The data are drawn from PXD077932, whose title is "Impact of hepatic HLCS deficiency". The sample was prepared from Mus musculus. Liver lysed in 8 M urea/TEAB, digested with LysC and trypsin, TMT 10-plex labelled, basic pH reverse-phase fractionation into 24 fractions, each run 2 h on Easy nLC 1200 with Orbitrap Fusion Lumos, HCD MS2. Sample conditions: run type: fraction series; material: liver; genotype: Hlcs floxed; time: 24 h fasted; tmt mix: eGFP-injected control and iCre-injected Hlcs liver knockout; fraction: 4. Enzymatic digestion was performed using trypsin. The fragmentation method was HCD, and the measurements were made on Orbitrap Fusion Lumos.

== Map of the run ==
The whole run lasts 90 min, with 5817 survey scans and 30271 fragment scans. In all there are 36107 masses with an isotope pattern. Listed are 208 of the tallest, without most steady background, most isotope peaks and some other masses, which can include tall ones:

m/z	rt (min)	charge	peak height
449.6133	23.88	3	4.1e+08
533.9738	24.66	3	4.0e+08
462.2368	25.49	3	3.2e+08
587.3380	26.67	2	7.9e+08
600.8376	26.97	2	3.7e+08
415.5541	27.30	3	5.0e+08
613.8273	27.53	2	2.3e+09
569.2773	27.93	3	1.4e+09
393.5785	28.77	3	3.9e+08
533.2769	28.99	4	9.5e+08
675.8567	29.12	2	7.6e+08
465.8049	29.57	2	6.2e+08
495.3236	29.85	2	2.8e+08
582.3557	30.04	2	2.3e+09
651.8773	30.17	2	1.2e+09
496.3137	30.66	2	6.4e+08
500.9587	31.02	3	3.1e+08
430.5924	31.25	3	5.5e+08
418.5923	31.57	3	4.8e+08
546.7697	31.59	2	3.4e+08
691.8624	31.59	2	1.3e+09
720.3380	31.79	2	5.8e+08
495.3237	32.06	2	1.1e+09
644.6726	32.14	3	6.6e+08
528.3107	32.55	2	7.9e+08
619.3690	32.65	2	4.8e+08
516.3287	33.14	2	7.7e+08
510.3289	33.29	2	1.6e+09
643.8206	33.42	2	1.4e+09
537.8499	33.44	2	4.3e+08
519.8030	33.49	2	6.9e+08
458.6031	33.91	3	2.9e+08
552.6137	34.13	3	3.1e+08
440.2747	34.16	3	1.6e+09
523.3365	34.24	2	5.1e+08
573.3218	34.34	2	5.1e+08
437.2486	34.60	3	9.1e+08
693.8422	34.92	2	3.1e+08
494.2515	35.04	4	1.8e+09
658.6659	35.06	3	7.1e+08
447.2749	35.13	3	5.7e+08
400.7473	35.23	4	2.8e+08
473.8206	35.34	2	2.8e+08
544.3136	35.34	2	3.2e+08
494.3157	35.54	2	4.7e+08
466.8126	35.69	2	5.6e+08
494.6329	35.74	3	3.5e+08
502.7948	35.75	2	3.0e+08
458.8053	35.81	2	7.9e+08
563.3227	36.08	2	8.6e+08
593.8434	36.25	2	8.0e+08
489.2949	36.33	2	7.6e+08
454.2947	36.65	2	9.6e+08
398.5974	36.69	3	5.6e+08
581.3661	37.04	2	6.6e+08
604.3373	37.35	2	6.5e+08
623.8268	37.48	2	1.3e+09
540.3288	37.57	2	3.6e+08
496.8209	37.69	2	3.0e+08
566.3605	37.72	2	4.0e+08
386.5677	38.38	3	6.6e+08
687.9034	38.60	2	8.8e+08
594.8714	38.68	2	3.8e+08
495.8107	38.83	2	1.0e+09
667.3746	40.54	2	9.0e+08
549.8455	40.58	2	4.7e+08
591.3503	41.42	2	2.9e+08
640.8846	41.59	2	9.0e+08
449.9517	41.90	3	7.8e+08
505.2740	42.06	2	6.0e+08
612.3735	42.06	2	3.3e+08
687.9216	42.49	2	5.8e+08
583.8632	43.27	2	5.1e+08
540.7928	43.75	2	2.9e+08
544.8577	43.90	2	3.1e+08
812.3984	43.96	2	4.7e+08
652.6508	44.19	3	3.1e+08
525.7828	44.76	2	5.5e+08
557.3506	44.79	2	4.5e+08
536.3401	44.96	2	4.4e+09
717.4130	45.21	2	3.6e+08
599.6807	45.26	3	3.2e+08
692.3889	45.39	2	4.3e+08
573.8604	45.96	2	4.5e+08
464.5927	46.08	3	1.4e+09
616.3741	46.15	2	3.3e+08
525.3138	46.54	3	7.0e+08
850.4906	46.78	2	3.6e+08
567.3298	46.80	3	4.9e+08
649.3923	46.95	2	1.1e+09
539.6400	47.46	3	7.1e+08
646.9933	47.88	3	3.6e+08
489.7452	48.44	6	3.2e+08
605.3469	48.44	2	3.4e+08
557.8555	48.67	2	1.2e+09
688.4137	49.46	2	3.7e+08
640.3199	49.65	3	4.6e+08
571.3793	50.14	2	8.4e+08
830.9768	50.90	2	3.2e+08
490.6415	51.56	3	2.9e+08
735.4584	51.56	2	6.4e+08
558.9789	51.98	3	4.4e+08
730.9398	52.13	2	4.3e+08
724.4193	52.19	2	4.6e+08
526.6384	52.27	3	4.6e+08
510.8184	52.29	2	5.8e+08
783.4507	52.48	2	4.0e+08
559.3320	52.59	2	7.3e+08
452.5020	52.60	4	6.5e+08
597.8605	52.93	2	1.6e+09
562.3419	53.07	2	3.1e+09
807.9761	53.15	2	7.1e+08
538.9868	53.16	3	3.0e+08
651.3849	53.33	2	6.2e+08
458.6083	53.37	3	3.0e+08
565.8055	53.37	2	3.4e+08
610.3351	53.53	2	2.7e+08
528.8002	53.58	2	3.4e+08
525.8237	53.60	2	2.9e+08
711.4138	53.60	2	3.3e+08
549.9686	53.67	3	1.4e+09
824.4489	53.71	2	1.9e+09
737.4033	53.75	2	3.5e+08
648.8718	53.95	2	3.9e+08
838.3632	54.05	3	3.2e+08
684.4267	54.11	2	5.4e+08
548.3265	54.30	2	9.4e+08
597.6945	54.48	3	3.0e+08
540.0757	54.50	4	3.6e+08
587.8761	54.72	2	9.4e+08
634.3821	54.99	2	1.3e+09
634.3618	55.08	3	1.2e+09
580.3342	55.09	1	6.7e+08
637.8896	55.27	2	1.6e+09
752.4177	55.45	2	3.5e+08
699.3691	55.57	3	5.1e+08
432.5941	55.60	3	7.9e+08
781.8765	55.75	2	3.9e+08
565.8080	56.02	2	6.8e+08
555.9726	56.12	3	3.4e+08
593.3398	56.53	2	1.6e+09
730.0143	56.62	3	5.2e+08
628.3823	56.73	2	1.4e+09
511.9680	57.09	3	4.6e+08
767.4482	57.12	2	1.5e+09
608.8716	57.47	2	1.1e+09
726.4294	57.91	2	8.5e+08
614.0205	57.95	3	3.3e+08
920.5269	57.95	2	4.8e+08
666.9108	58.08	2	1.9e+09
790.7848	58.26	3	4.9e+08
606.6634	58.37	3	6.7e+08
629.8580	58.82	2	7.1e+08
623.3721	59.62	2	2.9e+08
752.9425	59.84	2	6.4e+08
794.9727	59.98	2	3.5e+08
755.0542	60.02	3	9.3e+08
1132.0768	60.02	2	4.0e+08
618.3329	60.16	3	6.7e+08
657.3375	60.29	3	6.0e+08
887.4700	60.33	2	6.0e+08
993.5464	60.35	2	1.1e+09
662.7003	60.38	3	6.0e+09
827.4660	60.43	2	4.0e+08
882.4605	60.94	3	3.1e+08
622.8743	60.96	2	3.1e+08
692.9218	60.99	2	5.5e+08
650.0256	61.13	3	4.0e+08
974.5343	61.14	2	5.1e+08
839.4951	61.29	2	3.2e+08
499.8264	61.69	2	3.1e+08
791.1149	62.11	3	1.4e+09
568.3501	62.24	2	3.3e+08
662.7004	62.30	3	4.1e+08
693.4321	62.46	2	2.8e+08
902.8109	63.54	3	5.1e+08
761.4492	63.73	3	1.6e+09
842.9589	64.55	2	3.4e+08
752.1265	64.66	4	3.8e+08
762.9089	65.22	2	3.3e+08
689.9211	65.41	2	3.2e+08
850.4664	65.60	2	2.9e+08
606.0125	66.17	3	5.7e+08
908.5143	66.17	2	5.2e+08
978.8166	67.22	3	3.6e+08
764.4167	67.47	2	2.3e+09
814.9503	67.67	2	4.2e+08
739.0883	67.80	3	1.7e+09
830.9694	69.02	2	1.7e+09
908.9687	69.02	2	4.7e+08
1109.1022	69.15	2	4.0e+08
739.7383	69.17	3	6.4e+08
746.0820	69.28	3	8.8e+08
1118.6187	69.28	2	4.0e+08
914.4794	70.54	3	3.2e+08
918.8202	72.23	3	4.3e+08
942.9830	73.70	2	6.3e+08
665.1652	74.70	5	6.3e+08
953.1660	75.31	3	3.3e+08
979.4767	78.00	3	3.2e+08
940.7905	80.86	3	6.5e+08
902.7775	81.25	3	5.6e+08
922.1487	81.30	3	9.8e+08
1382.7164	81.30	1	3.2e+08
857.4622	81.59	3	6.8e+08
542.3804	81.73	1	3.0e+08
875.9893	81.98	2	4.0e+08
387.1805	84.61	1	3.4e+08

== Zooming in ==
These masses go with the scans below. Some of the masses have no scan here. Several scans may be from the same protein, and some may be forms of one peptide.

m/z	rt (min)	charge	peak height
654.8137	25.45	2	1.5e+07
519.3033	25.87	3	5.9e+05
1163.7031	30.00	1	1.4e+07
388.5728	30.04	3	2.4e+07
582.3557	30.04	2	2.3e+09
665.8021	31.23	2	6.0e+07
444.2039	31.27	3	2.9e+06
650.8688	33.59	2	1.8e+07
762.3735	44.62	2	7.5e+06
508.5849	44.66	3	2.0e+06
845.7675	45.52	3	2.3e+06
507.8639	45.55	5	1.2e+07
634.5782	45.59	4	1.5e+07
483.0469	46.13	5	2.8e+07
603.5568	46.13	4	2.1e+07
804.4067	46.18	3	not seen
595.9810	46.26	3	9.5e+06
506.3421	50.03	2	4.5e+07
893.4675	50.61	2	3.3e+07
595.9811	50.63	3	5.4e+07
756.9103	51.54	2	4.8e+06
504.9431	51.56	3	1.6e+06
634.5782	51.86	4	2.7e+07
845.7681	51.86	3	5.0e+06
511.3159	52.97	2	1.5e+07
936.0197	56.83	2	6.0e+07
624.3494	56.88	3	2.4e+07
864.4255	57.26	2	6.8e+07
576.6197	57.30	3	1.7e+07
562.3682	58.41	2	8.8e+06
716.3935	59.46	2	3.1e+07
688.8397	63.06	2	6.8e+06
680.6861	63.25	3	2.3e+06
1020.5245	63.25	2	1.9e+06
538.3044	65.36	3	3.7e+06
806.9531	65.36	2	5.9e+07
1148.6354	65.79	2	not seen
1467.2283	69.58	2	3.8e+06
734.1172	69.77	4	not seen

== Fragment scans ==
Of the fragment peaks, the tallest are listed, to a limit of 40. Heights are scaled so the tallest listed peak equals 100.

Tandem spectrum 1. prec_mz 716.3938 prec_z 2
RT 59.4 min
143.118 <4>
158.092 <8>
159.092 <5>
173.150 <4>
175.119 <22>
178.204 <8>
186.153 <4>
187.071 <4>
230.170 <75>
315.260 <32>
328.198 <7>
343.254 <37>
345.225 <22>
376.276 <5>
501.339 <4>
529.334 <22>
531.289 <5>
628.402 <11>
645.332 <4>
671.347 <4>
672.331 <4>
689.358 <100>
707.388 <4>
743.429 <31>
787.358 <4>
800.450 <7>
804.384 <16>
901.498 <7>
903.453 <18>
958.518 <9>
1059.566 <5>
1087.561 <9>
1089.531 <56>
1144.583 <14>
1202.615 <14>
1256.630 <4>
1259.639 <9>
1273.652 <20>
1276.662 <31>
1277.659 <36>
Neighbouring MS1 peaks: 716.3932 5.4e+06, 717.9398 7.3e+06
Interpretation: (tmt)-IWVDGTGEGLR - 99%
Peak annotations:
- y1, 175.119
- y3, 345.225
- y5, 531.289
- y7, 689.358
- y8, 804.384
- y9, 903.453
- y10, 1089.531
- b1, 343.254
- b2, 529.334
- b3, 628.402
- b4, 743.429
- b5, 800.450
- b6, 901.498
- b7, 958.518
- b8, 1087.561
- b9, 1144.583
- y1-NH3, 158.092
- y3-NH3, 328.198
- y7-H2O, 671.347
- y7-NH3, 672.331
- y8-NH3, 787.358
- a1, 315.260
- a2, 501.339
- a8, 1059.566
- parent-H2O^2+, 707.388
- internal GE, 187.071
- Imm-W, 159.092
- whole tag, 230.170

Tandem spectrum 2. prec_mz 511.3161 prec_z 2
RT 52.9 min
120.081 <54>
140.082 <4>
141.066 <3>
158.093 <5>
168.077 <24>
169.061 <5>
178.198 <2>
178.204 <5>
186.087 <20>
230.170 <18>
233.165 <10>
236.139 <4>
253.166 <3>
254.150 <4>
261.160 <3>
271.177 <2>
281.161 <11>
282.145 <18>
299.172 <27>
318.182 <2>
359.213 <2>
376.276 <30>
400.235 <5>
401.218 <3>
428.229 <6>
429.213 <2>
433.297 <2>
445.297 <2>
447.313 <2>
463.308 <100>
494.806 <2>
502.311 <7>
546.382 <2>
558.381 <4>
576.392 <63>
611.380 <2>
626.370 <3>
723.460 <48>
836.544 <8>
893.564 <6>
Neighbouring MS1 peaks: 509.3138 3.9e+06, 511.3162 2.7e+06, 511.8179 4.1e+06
Interpretation: QGLFLSK(tmt) - 95%
Peak annotations:
- y1, 376.276
- y2, 463.308
- y3, 576.392
- y4, 723.460
- y5, 836.544
- y6, 893.564
- b2, 186.087
- b3, 299.172
- y2-H2O, 445.297
- y3-H2O, 558.381
- b2-H2O, 168.077
- b2-NH3, 169.061
- b3-H2O, 281.161
- b3-NH3, 282.145
- b4-H2O, 428.229
- b4-NH3, 429.213
- a2, 158.093
- a3, 271.177
- parent-H2O^2+, 502.311
- internal LF-CO, 233.165
- internal LF, 261.160
- internal GLF, 318.182
- Imm-F, 120.081
- whole tag, 230.170

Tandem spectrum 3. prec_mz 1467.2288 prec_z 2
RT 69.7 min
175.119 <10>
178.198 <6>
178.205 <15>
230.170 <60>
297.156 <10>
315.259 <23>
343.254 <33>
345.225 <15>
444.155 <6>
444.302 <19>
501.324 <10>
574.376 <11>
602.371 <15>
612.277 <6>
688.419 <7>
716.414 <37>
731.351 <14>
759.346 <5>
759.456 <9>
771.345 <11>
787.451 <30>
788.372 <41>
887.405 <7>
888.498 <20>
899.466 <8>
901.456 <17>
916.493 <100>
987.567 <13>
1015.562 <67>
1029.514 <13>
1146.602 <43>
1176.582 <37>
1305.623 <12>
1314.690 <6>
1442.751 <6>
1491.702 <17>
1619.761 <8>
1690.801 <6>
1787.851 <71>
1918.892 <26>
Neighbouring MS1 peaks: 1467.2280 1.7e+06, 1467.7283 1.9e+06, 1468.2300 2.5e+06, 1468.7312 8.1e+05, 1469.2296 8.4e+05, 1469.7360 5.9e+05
Interpretation: (tmt)-ITGTNAEVMPAQWEFQIGPC(cam)EGIR - 99%
Peak annotations:
- y1, 175.119
- y3, 345.225
- y6, 731.351
- y7, 788.372
- y8, 901.456
- y9, 1029.514
- y10, 1176.582
- y11, 1305.623
- y12, 1491.702
- y13, 1619.761
- y14, 1690.801
- y15, 1787.851
- y16, 1918.892
- b1, 343.254
- b2, 444.302
- b3, 501.324
- b4, 602.371
- b5, 716.414
- b6, 787.451
- b7, 916.493
- b8, 1015.562
- b9, 1146.602
- b11, 1314.690
- b12, 1442.751
- y7-NH3, 771.345
- b7-NH3, 899.466
- a1, 315.259
- a4, 574.376
- a5, 688.419
- a6, 759.456
- a7, 888.498
- a8, 987.567
- internal PAQ, 297.156
- internal GPC(cam)E, 444.155
- internal PAQWE, 612.277
- internal PAQWEF, 759.346
- whole tag, 230.170

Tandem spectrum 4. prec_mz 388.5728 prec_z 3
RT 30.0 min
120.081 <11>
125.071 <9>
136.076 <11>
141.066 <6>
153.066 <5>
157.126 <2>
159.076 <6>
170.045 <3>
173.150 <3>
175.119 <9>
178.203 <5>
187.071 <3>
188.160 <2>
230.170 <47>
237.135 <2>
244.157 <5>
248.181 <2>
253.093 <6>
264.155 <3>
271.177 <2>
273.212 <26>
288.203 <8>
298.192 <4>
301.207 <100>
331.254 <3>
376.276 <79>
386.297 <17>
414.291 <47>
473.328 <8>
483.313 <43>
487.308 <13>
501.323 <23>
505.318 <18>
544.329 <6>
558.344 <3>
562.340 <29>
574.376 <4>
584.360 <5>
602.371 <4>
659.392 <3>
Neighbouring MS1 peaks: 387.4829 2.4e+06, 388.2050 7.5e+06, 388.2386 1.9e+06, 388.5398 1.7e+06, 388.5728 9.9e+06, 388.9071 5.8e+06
Interpretation: (tmt)-ALSTGEK(tmt) - 99%
Peak annotations:
- y1, 376.276
- y2, 505.318
- y3, 562.340
- b1, 301.207
- b2, 414.291
- b3, 501.323
- b4, 602.371
- b5, 659.392
- y2-H2O, 487.308
- y2-H2O^2+, 244.157
- y3-H2O, 544.329
- b3-H2O, 483.313
- b4-H2O, 584.360
- a1, 273.212
- a2, 386.297
- a3, 473.328
- a4, 574.376
- internal TG-H2O, 141.066
- internal TG, 159.076
- internal GE, 187.071
- whole tag, 230.170

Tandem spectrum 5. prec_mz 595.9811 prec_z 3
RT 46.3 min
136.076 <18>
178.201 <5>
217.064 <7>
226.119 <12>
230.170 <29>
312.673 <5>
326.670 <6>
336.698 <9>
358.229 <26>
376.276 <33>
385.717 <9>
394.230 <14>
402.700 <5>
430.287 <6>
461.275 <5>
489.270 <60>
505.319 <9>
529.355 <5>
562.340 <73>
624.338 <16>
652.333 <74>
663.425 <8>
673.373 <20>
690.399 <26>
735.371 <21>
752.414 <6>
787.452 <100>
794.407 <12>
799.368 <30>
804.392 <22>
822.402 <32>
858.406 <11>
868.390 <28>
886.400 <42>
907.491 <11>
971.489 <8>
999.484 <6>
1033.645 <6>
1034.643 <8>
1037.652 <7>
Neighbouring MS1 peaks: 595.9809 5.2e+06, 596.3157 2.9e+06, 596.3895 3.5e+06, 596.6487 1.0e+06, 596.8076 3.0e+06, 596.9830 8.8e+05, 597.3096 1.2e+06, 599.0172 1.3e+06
Interpretation: (tmt)-QMYM(ox)SLPQGEK(tmt) - 99%
Peak annotations:
- y1, 376.276
- y2, 505.319
- y3, 562.340
- y4, 690.399
- y5, 787.452
- y5^2+, 394.230
- b1, 358.229
- b2, 489.270
- b3, 652.333
- b4, 799.368
- b5, 886.400
- b6, 999.484
- y4-NH3, 673.373
- y4-H2O^2+, 336.698
- y5-NH3^2+, 385.717
- b4-CH4SO, 735.371
- b5-CH4SO, 822.402
- b5-H2O, 868.390
- a2, 461.275
- a3, 624.338
- a5, 858.406
- a6, 971.489
- internal PQ, 226.119
- Imm-Y, 136.076
- whole tag, 230.170

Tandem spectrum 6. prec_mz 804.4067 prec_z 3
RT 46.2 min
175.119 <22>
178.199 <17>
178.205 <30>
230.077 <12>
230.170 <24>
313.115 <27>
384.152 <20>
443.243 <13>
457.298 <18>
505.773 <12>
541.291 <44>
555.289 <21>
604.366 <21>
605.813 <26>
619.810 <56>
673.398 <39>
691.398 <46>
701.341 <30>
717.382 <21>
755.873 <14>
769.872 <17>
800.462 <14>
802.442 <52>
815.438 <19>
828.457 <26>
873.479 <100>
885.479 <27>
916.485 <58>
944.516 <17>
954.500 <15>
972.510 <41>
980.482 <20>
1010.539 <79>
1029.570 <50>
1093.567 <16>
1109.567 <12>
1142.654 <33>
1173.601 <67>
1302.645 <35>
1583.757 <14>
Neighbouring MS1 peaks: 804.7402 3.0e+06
Interpretation: (tmt)-LNFSHGSHEYHAESIANIR - 99%
Peak annotations:
- y1, 175.119
- y6, 673.398
- y7, 802.442
- y8, 873.479
- y9, 1010.539
- y9^2+, 505.773
- y10, 1173.601
- y11, 1302.645
- y14, 1583.757
- b2, 457.298
- b3, 604.366
- b4, 691.398
- b5, 828.457
- b6, 885.479
- b6^2+, 443.243
- b7, 972.510
- b8, 1109.567
- b8^2+, 555.289
- b9^2+, 619.810
- b10^2+, 701.341
- b11^2+, 769.872
- b7-H2O, 954.500
- a5, 800.462
- a7, 944.516
- whole tag, 230.170

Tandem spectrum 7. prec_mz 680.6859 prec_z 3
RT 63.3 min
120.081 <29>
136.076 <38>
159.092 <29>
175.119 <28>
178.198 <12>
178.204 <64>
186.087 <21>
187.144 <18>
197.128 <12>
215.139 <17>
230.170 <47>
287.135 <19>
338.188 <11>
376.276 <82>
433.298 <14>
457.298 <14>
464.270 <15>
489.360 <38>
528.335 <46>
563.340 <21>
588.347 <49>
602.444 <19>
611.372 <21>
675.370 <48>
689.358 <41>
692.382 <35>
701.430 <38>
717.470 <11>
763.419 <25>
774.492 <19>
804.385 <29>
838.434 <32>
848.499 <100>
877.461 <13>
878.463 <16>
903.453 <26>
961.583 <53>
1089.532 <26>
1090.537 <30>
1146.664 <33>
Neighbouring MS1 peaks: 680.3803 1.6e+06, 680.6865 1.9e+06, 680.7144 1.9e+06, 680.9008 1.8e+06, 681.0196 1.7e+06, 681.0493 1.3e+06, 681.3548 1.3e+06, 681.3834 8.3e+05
Compared with scan 1, this peptide measures about 608.26 Da heavier. Shared peaks include scan 1's y1, y7, y8, y9 and y10.
Interpretation: (tmt)-VQAM(ox)YIWVDGTGEGLR - 99%
Peak annotations:
- y1, 175.119
- y7, 689.358
- y8, 804.385
- y9, 903.453
- y10, 1089.532
- b2, 457.298
- b3, 528.335
- b4, 675.370
- b5, 838.434
- b4-CH4SO, 611.372
- Imm-Y, 136.076
- Imm-W, 159.092
- whole tag, 230.170
- y10 isotope, 1090.537
Looks chimeric with: (tmt)-AYVEANQM(ox)LGDLIK(tmt) (3+, m/z 680.38): y1 376.276, b2 464.270, y2 489.360, b3 563.340, y3 602.444, b4 692.382, y4 717.470, b5 763.419, y5 774.492, b6 877.461

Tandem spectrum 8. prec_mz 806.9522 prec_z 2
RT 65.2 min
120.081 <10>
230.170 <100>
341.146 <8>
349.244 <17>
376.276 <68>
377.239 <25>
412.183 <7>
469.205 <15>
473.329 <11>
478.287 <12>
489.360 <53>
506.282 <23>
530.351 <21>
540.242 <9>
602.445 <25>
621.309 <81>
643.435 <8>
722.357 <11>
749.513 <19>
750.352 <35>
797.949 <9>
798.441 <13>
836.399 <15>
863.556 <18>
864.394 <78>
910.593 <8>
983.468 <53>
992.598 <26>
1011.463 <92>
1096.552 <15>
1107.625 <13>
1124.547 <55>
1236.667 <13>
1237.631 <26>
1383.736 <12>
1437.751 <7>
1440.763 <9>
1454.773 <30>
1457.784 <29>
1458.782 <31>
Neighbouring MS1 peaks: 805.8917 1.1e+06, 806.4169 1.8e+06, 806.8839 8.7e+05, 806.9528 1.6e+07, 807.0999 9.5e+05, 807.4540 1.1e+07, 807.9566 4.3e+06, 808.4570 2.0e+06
Interpretation: (tmt)-FEDENFILK(tmt) - 99%
Peak annotations:
- y1, 376.276
- y2, 489.360
- y3, 602.445
- y4, 749.513
- y5, 863.556
- y6, 992.598
- y7, 1107.625
- y8, 1236.667
- b1, 377.239
- b2, 506.282
- b3, 621.309
- b4, 750.352
- b5, 864.394
- b6, 1011.463
- b7, 1124.547
- b8, 1237.631
- a1, 349.244
- a2, 478.287
- a4, 722.357
- a5, 836.399
- a6, 983.468
- a7, 1096.552
- parent-H2O^2+, 797.949
- parent-NH3^2+, 798.441
- Imm-F, 120.081
- whole tag, 230.170

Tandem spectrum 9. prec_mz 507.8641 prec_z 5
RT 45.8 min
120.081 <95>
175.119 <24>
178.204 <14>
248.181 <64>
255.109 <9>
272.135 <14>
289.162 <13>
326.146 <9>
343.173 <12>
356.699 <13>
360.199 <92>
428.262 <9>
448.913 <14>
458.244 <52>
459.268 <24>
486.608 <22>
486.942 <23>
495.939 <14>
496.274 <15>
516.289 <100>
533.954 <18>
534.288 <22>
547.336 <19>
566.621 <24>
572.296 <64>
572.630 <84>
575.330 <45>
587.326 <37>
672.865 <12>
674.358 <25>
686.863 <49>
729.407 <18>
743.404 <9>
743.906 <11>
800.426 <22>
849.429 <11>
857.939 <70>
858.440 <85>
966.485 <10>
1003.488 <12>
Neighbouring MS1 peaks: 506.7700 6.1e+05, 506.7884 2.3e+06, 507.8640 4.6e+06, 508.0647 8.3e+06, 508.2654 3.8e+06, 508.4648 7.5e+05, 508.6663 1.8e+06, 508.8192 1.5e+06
Interpretation: (tmt)-RLTGFHETSNINDFSAGVANR - 99%
Peak annotations:
- y1, 175.119
- y2, 289.162
- y3, 360.199
- y4, 459.268
- y5, 516.289
- y6, 587.326
- y7, 674.358
- b10^2+, 686.863
- b10^3+, 458.244
- b11^2+, 743.404
- b11^3+, 495.939
- b12^2+, 800.426
- b12^3+, 533.954
- b13^2+, 857.939
- b13^3+, 572.296
- y2-NH3, 272.135
- y3-NH3, 343.173
- b13-NH3^2+, 849.429
- b15-NH3^2+, 966.485
- Imm-F, 120.081
- b11^3+ isotope, 496.274
- b12^3+ isotope, 534.288
- b13^3+ isotope, 572.630
- b11^2+ isotope, 743.906
- b13^2+ isotope, 858.440

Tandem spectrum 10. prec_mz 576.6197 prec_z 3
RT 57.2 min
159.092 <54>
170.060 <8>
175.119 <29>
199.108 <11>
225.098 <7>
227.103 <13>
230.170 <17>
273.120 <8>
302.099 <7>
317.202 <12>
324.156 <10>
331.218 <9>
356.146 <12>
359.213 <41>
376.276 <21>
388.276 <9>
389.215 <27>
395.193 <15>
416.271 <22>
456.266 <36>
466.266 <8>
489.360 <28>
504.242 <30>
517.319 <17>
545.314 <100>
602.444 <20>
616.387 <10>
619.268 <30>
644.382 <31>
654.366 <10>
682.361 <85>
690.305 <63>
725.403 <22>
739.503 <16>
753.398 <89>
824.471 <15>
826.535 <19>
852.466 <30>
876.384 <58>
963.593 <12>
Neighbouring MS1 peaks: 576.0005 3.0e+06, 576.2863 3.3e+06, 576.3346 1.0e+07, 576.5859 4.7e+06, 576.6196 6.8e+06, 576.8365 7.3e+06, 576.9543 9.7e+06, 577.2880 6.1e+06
Interpretation: (tmt)-EPPEAVWADDVDR - 99%
Peak annotations:
- y1, 175.119
- y3, 389.215
- y4, 504.242
- y5, 619.268
- y6, 690.305
- y7, 876.384
- b1, 359.213
- b2, 456.266
- b4, 682.361
- b5, 753.398
- b6, 852.466
- y2-NH3, 273.120
- a1, 331.218
- a4, 654.366
- a5, 725.403
- a6, 824.471
- internal PE-CO, 199.108
- internal PE, 227.103
- internal ADD, 302.099
- internal PPE, 324.156
- internal PPEA, 395.193
- Imm-W, 159.092
- whole tag, 230.170

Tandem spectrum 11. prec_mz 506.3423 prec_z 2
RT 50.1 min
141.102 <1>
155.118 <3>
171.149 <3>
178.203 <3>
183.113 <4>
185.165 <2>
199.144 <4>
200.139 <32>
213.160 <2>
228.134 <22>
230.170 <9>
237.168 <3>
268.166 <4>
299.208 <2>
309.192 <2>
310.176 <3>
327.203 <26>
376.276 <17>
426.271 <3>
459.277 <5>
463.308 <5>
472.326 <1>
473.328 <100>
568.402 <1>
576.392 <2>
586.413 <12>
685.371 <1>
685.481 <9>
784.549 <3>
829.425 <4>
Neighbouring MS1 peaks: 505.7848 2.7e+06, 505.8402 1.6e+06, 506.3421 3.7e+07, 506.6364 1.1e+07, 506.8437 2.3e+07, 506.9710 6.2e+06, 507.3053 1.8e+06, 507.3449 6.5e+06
Interpretation: NLVVIPK(tmt) - 99%
Peak annotations:
- y1, 376.276
- y2, 473.328
- y3, 586.413
- y4, 685.481
- y5, 784.549
- b2, 228.134
- b3, 327.203
- b4, 426.271
- y3-H2O, 568.402
- b3-H2O, 309.192
- b3-NH3, 310.176
- a2, 200.139
- a3, 299.208
- internal VV-CO, 171.149
- internal LV-CO, 185.165
- internal VV, 199.144
- internal LV, 213.160
- whole tag, 230.170

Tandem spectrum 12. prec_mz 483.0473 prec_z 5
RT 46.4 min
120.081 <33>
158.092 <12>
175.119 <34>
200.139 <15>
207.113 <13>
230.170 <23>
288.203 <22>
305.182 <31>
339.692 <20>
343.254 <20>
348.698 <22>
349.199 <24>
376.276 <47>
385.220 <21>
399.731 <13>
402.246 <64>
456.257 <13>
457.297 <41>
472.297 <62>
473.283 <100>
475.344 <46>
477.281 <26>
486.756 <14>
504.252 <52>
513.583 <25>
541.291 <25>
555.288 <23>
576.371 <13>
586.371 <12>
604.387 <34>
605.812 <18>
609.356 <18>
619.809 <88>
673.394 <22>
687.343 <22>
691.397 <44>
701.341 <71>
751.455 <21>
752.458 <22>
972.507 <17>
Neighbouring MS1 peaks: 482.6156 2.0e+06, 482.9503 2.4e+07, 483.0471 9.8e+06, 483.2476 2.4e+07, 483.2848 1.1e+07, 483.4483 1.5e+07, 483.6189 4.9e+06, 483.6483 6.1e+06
Same neutral mass as scan 6, at another charge and at about the same time. The peaks in common include that scan's b2, b4, b7, b8^2+, b9^2+, b10^2+, y1 and y6.
Interpretation: (tmt)-LNFSHGSHEYHAESIANIR - 99%
Peak annotations:
- y1, 175.119
- y2, 288.203
- y3, 402.246
- y4, 473.283
- y5, 586.371
- y6, 673.394
- b1, 343.254
- b2, 457.297
- b4, 691.397
- b7, 972.507
- b7^2+, 486.756
- b8^2+, 555.288
- b9^2+, 619.809
- b10^2+, 701.341
- b11^3+, 513.583
- y1-NH3, 158.092
- y3-NH3, 385.220
- y4-NH3, 456.257
- a3, 576.371
- Imm-F, 120.081
- whole tag, 230.170

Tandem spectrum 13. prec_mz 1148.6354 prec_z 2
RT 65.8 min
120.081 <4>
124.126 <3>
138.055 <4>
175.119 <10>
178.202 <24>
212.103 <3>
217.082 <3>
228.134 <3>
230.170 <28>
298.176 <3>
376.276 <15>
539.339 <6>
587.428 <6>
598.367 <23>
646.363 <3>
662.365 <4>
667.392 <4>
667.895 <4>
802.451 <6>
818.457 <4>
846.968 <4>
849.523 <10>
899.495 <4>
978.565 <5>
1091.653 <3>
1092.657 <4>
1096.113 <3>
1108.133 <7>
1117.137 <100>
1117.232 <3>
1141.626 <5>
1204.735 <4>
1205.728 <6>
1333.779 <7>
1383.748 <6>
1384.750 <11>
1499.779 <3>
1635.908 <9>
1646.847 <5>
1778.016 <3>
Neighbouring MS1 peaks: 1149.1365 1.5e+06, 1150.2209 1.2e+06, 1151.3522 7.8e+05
Interpretation: (tmt)-K(tmt)FDEILEVSDGIM(ox)VAR - 90%
Peak annotations:
- y1, 175.119
- y6, 662.365
- b1, 587.428
- b3, 849.523
- b4, 978.565
- b5, 1091.653
- b6, 1204.735
- b7, 1333.779
- y6-CH4SO, 598.367
- y9-CH4SO, 899.495
- y11-CH4SO, 1141.626
- y13-CH4SO, 1383.748
- Imm-F, 120.081
- whole tag, 230.170
- b5 isotope, 1092.657

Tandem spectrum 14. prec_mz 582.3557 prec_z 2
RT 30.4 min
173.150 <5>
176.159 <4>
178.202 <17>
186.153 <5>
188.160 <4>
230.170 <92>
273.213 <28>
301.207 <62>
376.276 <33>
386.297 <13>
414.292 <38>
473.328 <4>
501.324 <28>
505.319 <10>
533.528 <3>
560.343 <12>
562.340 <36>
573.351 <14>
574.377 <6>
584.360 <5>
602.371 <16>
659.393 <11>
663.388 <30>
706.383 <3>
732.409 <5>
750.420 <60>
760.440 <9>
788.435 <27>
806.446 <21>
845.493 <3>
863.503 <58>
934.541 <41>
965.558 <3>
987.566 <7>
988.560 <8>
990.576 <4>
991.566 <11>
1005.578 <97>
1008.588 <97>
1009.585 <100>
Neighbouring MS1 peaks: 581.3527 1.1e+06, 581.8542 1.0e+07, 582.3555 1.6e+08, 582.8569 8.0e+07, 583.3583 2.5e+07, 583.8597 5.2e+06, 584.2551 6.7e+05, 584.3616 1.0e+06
The same neutral mass as scan 4, in a different charge state and at about the same time. Shared peaks include that scan's b1, b2, b3, b4, b5, y1, y2 and y3.
Interpretation: (tmt)-ALSTGEK(tmt) - 99%
Peak annotations:
- y1, 376.276
- y2, 505.319
- y3, 562.340
- y4, 663.388
- y5, 750.420
- y6, 863.503
- b1, 301.207
- b2, 414.292
- b3, 501.324
- b4, 602.371
- b5, 659.393
- b6, 788.435
- y5-H2O, 732.409
- y6-H2O, 845.493
- b4-H2O, 584.360
- a1, 273.213
- a2, 386.297
- a3, 473.328
- a4, 574.377
- a6, 760.440
- parent-H2O^2+, 573.351
- whole tag, 230.170

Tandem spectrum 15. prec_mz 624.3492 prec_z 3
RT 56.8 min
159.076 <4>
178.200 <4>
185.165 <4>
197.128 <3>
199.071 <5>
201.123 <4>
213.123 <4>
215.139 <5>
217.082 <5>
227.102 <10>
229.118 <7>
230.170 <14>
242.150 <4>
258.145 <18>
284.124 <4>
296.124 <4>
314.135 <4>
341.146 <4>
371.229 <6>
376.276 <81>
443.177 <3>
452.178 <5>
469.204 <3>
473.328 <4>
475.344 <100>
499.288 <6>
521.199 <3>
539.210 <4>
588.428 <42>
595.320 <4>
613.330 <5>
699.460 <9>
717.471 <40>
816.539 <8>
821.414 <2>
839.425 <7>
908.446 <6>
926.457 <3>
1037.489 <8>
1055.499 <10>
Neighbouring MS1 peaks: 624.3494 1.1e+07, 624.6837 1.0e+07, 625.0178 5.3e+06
Interpretation: TGVLQGGPESEVEIVK(tmt) - 99%
Peak annotations:
- y1, 376.276
- y2, 475.344
- y3, 588.428
- y4, 717.471
- y5, 816.539
- b2, 159.076
- b3, 258.145
- b4, 371.229
- b5, 499.288
- b7, 613.330
- b9, 839.425
- b10, 926.457
- b11, 1055.499
- y4-H2O, 699.460
- b7-H2O, 595.320
- b9-H2O, 821.414
- b10-H2O, 908.446
- b11-H2O, 1037.489
- internal ES-H2O, 199.071
- internal EV-CO, 201.123
- internal ES, 217.082
- internal PE, 227.102
- internal EV, 229.118
- internal LQ, 242.150
- internal GPE, 284.124
- internal PES-H2O, 296.124
- internal PES, 314.135
- internal GGPE, 341.146
- internal PESE, 443.177
- whole tag, 230.170

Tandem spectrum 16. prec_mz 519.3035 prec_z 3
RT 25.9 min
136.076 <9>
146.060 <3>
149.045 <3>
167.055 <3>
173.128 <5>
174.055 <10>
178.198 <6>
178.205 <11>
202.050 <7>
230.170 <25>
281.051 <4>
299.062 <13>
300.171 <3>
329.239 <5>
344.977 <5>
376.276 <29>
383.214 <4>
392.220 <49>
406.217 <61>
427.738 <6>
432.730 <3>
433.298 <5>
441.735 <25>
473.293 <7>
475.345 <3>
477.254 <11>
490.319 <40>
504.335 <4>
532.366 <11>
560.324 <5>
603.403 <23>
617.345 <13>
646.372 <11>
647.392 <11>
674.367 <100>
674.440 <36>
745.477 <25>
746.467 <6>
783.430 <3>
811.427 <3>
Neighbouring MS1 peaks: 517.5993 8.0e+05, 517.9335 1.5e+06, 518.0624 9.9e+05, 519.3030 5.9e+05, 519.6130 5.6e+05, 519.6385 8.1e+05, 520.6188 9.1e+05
Interpretation: (tmt)-VSGSGGHAAINK(tmt) - 99%
Peak annotations:
- y1, 376.276
- y2, 490.319
- y3, 603.403
- y4, 674.440
- y5, 745.477
- b1, 329.239
- b3, 473.293
- b4, 560.324
- b5, 617.345
- b6, 674.367
- b7, 811.427
- b7^2+, 406.217
- b8^2+, 441.735
- b9^2+, 477.254
- b8-H2O^2+, 432.730
- a6, 646.372
- a7, 783.430
- whole tag, 230.170

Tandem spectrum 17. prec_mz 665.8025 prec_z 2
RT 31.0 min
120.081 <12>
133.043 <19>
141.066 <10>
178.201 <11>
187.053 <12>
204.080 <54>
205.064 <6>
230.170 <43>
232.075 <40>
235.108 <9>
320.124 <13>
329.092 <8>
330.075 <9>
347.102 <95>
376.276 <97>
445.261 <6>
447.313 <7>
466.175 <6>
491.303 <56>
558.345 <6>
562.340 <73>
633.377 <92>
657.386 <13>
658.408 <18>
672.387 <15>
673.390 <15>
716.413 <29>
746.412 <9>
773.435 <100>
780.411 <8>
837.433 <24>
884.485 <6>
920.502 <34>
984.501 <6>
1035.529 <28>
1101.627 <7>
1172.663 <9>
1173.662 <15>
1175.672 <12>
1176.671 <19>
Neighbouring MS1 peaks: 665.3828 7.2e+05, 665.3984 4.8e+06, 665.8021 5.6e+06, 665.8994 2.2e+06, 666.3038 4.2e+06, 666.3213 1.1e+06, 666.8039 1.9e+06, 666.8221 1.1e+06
Interpretation: C(cam)ADFGM(ox)AADK(tmt) - 99%
Peak annotations:
- y1, 376.276
- y2, 491.303
- y3, 562.340
- y4, 633.377
- y5, 780.411
- y6, 837.433
- y7, 984.501
- b2, 232.075
- b3, 347.102
- y5-CH4SO, 716.413
- y6-CH4SO, 773.435
- y7-CH4SO, 920.502
- y8-CH4SO, 1035.529
- b3-H2O, 329.092
- a1, 133.043
- a2, 204.080
- internal GM(ox), 205.064
- internal DFG, 320.124
- Imm-F, 120.081
- whole tag, 230.170

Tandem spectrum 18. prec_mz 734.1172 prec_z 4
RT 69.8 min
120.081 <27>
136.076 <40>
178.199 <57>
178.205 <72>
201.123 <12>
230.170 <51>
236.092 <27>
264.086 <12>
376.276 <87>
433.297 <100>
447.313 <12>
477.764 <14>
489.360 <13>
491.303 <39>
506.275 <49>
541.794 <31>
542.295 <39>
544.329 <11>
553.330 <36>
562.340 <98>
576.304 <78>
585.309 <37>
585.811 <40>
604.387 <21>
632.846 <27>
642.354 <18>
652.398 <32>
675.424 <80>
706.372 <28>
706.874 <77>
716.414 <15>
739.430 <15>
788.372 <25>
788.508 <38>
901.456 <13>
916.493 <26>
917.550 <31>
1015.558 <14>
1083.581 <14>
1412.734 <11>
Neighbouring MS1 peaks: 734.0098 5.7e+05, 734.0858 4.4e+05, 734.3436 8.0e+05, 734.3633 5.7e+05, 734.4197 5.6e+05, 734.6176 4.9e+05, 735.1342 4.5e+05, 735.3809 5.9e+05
The same neutral mass as scan 3, at another charge and at about the same time. Recurring here: that scan's b5, b7, b8, y7 and y8.
Interpretation: (tmt)-ITGTNAEVMPAQWEFQIGPC(cam)EGIR - 60%; or other - 40%
Peak annotations:
- y7, 788.372
- y8, 901.456
- b5, 716.414
- b7, 916.493
- b8, 1015.558
- Imm-F, 120.081
- whole tag, 230.170
Looks chimeric with: (tmt)-VSHVSTGGGASLELLEGK(tmt) (3+, m/z 733.75): y1 376.276, y2 433.297, b3 553.330, y3 562.340, b4 652.398, y4 675.424, b5 739.430, y5 788.508, y6 917.550

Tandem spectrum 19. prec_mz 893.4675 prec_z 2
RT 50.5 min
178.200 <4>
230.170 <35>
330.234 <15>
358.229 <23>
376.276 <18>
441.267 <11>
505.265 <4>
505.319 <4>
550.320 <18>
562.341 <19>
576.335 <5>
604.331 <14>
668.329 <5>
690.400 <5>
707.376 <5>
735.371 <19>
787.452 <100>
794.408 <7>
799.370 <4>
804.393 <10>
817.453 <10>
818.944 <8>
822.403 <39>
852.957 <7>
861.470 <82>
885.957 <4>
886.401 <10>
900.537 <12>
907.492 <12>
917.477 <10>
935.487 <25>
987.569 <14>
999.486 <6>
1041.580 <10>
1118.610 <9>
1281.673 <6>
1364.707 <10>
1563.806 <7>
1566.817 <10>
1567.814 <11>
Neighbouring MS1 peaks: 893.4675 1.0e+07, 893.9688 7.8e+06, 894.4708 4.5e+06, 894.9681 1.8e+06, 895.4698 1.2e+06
Same neutral mass as scan 5, in a different charge state, but 4 min later. A modification may sit on another residue here, which would move the fragments between the two sites. Shared peaks include scan 5's b4, b5, b6, y1, y2, y3, y4 and y5.
Interpretation: (tmt)-QM(ox)YMSLPQGEK(tmt) - 99%
Peak annotations:
- y1, 376.276
- y2, 505.319
- y3, 562.341
- y4, 690.400
- y5, 787.452
- y6, 900.537
- y7, 987.569
- y8, 1118.610
- y9, 1281.673
- b1, 358.229
- b2, 505.265
- b3, 668.329
- b4, 799.370
- b5, 886.401
- b6, 999.486
- y10-CH4SO, 1364.707
- b2-CH4SO, 441.267
- b3-CH4SO, 604.331
- b4-CH4SO, 735.371
- b5-CH4SO, 822.403
- b6-CH4SO, 935.487
- a1, 330.234
- parent-CH4SO^2+, 861.470
- whole tag, 230.170

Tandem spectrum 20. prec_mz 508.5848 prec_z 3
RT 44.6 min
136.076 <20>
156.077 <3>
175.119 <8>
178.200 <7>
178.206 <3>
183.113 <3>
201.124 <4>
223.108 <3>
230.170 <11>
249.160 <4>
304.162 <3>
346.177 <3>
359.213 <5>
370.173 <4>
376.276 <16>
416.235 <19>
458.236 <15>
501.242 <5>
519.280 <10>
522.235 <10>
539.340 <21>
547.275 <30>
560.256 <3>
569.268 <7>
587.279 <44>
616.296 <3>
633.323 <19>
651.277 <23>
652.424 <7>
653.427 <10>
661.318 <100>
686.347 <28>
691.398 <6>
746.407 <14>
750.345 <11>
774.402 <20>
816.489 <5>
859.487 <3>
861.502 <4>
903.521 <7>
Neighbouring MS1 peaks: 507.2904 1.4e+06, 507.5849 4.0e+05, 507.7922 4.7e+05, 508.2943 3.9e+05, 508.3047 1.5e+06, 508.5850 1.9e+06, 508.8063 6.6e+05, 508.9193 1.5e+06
Interpretation: (tmt)-EGMNIVEAM(ox)ER - 99%
Peak annotations:
- y1, 175.119
- y2, 304.162
- y4, 522.235
- y5, 651.277
- y6, 750.345
- b1, 359.213
- b2, 416.235
- b3, 547.275
- b4, 661.318
- b5, 774.402
- y4-CH4SO, 458.236
- y5-CH4SO, 587.279
- y6-CH4SO, 686.347
- a3, 519.280
- a4, 633.323
- a5, 746.407
- whole tag, 230.170

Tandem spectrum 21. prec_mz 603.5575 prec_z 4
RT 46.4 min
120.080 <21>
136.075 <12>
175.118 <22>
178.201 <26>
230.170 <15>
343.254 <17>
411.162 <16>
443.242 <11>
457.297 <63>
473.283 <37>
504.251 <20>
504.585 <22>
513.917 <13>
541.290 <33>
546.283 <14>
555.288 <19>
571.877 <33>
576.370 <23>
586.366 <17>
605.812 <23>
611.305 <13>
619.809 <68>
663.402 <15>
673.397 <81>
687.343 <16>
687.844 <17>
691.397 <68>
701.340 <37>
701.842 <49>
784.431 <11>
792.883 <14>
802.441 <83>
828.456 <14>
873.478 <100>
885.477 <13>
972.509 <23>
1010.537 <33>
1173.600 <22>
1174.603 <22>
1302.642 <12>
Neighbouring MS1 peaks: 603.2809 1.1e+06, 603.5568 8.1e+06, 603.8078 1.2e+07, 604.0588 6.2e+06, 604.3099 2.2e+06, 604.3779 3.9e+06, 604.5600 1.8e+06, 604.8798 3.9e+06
The same neutral mass as scan 12, at another charge and at about the same time. Recurring here: scan 12's b7, b8^2+, b9^2+, b10^2+, y1, y4, y5 and y6.
Interpretation: (tmt)-LNFSHGSHEYHAESIANIR - 99%
Peak annotations:
- y1, 175.118
- y4, 473.283
- y5, 586.366
- y6, 673.397
- y7, 802.441
- y8, 873.478
- y9, 1010.537
- y10, 1173.600
- y11, 1302.642
- b1, 343.254
- b2, 457.297
- b4, 691.397
- b5, 828.456
- b6, 885.477
- b6^2+, 443.242
- b7, 972.509
- b8^2+, 555.288
- b9^2+, 619.809
- b10^2+, 701.340
- y7-H2O, 784.431
- b8-H2O^2+, 546.283
- a3, 576.370
- a4, 663.402
- internal GSHE, 411.162
- Imm-F, 120.080
- Imm-Y, 136.075
- whole tag, 230.170
- b10^2+ isotope, 701.842
- y10 isotope, 1174.603

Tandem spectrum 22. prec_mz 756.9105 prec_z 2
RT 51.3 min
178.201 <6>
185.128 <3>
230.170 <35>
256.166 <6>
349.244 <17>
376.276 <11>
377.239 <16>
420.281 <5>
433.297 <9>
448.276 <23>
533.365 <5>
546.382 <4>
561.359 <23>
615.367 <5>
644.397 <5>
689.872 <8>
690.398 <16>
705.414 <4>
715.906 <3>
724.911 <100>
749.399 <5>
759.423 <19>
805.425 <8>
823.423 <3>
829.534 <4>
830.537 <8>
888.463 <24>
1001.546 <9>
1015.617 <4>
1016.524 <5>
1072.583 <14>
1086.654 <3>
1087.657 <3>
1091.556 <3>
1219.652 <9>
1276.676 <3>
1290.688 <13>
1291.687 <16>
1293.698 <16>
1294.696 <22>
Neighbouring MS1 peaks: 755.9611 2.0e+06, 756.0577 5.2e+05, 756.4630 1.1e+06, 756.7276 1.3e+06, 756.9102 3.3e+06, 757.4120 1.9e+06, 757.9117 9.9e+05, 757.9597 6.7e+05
Interpretation: (tmt)-FALM(ox)DEQGK(tmt) - 99%
Peak annotations:
- y1, 376.276
- y2, 433.297
- y4, 690.398
- y5, 805.425
- b1, 377.239
- b2, 448.276
- b3, 561.359
- b5, 823.423
- y6-CH4SO, 888.463
- y7-CH4SO, 1001.546
- y8-CH4SO, 1072.583
- b4-CH4SO, 644.397
- b5-CH4SO, 759.423
- b7-CH4SO, 1016.524
- a1, 349.244
- a2, 420.281
- a3, 533.365
- parent-CH4SO^2+, 724.911
- whole tag, 230.170

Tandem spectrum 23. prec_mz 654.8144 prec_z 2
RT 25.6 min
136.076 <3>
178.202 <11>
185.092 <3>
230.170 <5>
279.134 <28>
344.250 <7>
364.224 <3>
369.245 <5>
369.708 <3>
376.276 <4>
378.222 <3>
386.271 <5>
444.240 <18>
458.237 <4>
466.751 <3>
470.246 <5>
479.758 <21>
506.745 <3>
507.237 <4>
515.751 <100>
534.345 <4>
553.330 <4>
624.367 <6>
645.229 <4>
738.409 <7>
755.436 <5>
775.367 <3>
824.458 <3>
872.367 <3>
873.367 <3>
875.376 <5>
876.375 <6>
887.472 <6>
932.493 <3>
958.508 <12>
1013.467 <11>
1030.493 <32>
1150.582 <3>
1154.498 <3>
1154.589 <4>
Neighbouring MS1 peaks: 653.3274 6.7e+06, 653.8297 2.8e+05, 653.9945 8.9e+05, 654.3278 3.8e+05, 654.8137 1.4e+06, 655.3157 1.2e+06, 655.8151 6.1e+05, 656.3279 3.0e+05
Interpretation: (tmt)-RPSANC(cam)DPY - 95%
Peak annotations:
- y2, 279.134
- b1, 386.271
- b5, 755.436
- b5^2+, 378.222
- b6^2+, 458.237
- b7, 1030.493
- b7^2+, 515.751
- b3-NH3, 553.330
- b4-NH3, 624.367
- b5-NH3, 738.409
- b5-NH3^2+, 369.708
- b7-NH3, 1013.467
- b7-H2O^2+, 506.745
- b7-NH3^2+, 507.237
- internal PS, 185.092
- internal PSANC(cam)D, 645.229
- Imm-Y, 136.076
- whole tag, 230.170

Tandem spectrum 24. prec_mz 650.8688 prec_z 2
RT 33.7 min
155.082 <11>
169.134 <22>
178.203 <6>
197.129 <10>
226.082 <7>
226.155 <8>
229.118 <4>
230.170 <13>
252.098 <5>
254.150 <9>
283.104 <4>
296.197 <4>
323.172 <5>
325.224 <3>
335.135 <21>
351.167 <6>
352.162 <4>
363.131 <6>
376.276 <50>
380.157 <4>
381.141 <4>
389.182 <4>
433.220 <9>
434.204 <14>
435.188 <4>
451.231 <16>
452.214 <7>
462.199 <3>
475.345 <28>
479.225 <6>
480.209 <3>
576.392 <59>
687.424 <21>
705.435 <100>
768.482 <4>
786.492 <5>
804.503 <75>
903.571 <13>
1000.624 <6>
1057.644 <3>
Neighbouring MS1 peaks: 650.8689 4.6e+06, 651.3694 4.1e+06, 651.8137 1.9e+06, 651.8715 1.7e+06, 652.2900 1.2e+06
Interpretation: ENGPVVETVK(tmt) - 99%
Peak annotations:
- y1, 376.276
- y2, 475.345
- y3, 576.392
- y4, 705.435
- y5, 804.503
- y6, 903.571
- y7, 1000.624
- y8, 1057.644
- y4-H2O, 687.424
- y5-H2O, 786.492
- b2-H2O, 226.082
- b3-H2O, 283.104
- b4-H2O, 380.157
- b4-NH3, 381.141
- b5-H2O, 479.225
- b5-NH3, 480.209
- internal GP, 155.082
- internal PV-CO, 169.134
- internal PV, 197.129
- internal VE, 229.118
- internal GPV, 254.150
- internal PVV, 296.197
- whole tag, 230.170

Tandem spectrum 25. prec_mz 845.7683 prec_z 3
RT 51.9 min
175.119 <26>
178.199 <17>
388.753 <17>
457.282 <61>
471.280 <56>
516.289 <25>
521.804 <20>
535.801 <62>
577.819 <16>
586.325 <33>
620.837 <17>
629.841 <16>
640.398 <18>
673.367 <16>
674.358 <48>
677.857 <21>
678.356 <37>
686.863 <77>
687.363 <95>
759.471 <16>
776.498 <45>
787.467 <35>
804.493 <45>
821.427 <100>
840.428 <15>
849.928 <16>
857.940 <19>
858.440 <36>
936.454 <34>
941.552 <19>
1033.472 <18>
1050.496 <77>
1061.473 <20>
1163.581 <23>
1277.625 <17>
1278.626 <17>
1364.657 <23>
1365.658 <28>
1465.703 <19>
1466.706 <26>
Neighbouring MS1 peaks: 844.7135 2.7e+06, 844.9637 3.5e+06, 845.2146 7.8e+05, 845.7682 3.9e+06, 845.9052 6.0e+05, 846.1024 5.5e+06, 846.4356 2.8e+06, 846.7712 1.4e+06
The same neutral mass as scan 9, at another charge, but 6 min later. Shared peaks include that scan's b10^2+, b13^2+, y1, y5 and y7.
Interpretation: (tmt)-RLTGFHETSNINDFSAGVANR - 99%
Peak annotations:
- y1, 175.119
- y5, 516.289
- y7, 674.358
- y8, 821.427
- y9, 936.454
- y10, 1050.496
- y11, 1163.581
- y12, 1277.625
- y13, 1364.657
- y14, 1465.703
- b5, 804.493
- b6, 941.552
- b6^2+, 471.280
- b7^2+, 535.801
- b8^2+, 586.325
- b9^2+, 629.841
- b10^2+, 686.863
- b13^2+, 857.940
- y10-NH3, 1033.472
- b4-NH3, 640.398
- b5-NH3, 787.467
- b9-H2O^2+, 620.837
- b10-H2O^2+, 677.857
- b10-NH3^2+, 678.356
- a5, 776.498
- b10^2+ isotope, 687.363
- b13^2+ isotope, 858.440
- y12 isotope, 1278.626
- y13 isotope, 1365.658
- y14 isotope, 1466.706

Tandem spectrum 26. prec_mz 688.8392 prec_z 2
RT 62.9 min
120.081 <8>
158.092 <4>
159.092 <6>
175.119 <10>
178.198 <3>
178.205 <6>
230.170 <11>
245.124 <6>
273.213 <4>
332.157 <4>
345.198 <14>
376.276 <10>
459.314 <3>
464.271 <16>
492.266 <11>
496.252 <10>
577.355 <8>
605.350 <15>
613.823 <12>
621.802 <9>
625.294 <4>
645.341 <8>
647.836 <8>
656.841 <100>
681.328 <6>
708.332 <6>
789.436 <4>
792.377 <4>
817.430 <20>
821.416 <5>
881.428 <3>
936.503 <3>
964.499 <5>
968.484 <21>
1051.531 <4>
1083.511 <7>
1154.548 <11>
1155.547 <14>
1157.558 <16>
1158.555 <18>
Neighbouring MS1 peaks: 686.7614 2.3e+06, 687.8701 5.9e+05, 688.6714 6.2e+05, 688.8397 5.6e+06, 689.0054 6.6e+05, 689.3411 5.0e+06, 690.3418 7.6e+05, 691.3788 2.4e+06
Interpretation: (tmt)-DFLM(ox)EFSSR - 99%
Peak annotations:
- y1, 175.119
- y4, 496.252
- y5, 625.294
- b1, 345.198
- b2, 492.266
- b3, 605.350
- b5, 881.428
- y1-NH3, 158.092
- y2-NH3, 245.124
- y3-NH3, 332.157
- y6-CH4SO, 708.332
- y7-CH4SO, 821.416
- y8-CH4SO, 968.484
- b5-CH4SO, 817.430
- b6-CH4SO, 964.499
- b7-CH4SO, 1051.531
- a2, 464.271
- a3, 577.355
- parent-CH4SO^2+, 656.841
- Imm-F, 120.081
- whole tag, 230.170

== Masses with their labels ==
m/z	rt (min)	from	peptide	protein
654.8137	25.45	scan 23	(tmt)-RPSANC(cam)DPY	Glul
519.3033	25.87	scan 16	(tmt)-VSGSGGHAAINK(tmt)	Mtus1
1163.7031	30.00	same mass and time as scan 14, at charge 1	(tmt)-ALSTGEK(tmt)	Ppia
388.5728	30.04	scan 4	(tmt)-ALSTGEK(tmt)	Ppia
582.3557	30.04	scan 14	(tmt)-ALSTGEK(tmt)	Ppia
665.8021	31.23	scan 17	C(cam)ADFGM(ox)AADK(tmt)	Pccb
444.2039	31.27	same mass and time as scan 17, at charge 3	C(cam)ADFGM(ox)AADK(tmt)	Pccb
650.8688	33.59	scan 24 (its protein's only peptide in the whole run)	ENGPVVETVK(tmt)	Pnpt1 (rests on one peptide)
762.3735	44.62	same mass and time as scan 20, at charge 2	(tmt)-EGMNIVEAM(ox)ER	Ppia
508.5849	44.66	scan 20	(tmt)-EGMNIVEAM(ox)ER	Ppia
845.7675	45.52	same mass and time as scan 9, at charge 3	(tmt)-RLTGFHETSNINDFSAGVANR	Glul
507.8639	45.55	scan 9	(tmt)-RLTGFHETSNINDFSAGVANR	Glul
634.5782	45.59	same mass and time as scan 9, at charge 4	(tmt)-RLTGFHETSNINDFSAGVANR	Glul
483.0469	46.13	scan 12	(tmt)-LNFSHGSHEYHAESIANIR	Pklr
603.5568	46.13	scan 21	(tmt)-LNFSHGSHEYHAESIANIR	Pklr
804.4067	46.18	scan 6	(tmt)-LNFSHGSHEYHAESIANIR	Pklr
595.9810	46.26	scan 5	(tmt)-QMYM(ox)SLPQGEK(tmt)	Glul
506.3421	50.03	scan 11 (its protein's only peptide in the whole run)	NLVVIPK(tmt)	Akr1b1 (rests on one peptide)
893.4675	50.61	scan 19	(tmt)-QM(ox)YMSLPQGEK(tmt)	Glul
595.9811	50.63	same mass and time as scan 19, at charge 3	(tmt)-QM(ox)YMSLPQGEK(tmt)	Glul
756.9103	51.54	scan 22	(tmt)-FALM(ox)DEQGK(tmt)	C4a (or a close relative)
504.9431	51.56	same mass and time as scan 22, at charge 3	(tmt)-FALM(ox)DEQGK(tmt)	C4a (or a close relative)
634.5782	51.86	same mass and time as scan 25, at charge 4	(tmt)-RLTGFHETSNINDFSAGVANR	Glul
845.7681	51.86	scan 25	(tmt)-RLTGFHETSNINDFSAGVANR	Glul
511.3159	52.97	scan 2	QGLFLSK(tmt)	Serpinb6 (or a close relative)
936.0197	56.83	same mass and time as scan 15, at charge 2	TGVLQGGPESEVEIVK(tmt)	Pklr
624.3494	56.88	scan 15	TGVLQGGPESEVEIVK(tmt)	Pklr
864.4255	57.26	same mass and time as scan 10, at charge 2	(tmt)-EPPEAVWADDVDR	Pklr
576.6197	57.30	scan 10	(tmt)-EPPEAVWADDVDR	Pklr
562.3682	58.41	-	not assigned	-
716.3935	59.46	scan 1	(tmt)-IWVDGTGEGLR	Glul
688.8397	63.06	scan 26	(tmt)-DFLM(ox)EFSSR	C4a (or a close relative)
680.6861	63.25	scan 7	(tmt)-VQAM(ox)YIWVDGTGEGLR	Glul
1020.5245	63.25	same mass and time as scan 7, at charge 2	(tmt)-VQAM(ox)YIWVDGTGEGLR	Glul
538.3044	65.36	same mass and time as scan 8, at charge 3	(tmt)-FEDENFILK(tmt)	Ppia
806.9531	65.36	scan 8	(tmt)-FEDENFILK(tmt)	Ppia
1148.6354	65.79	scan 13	(tmt)-K(tmt)FDEILEVSDGIM(ox)VAR	a variant or close relative of Pklr
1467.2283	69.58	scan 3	(tmt)-ITGTNAEVMPAQWEFQIGPC(cam)EGIR	Glul
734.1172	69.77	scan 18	(tmt)-ITGTNAEVMPAQWEFQIGPC(cam)EGIR (uncertain)	Glul, if the peptide is right

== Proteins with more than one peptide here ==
- Scans 1, 3, 5, 7, 9, 19, 23 and 25: 6 peptides of Glutamine synthetase (Glul, P15105). These scans cover residues 15-41, 190-213, 299-319 and 341-349 of its 373 residues. Scan 18 may belong here too.
- Scans 4, 8, 14 and 20: 3 peptides of Peptidyl-prolyl cis-trans isomerase A (Ppia, P17742). These scans cover residues 38-44, 83-91 and 134-144 of its 164 residues.
- Scans 6, 10, 12, 13, 15 and 21: 4 peptides of Pyruvate kinase PKLR (Pklr, P53657) or of its close relatives.
- Scans 22 and 26: 2 peptides of Complement C4-A (C4a, A0AAQ4VMX2). These scans cover residues 282-290 and 1722-1730 of its 1734 residues. Each could also come from a close relative.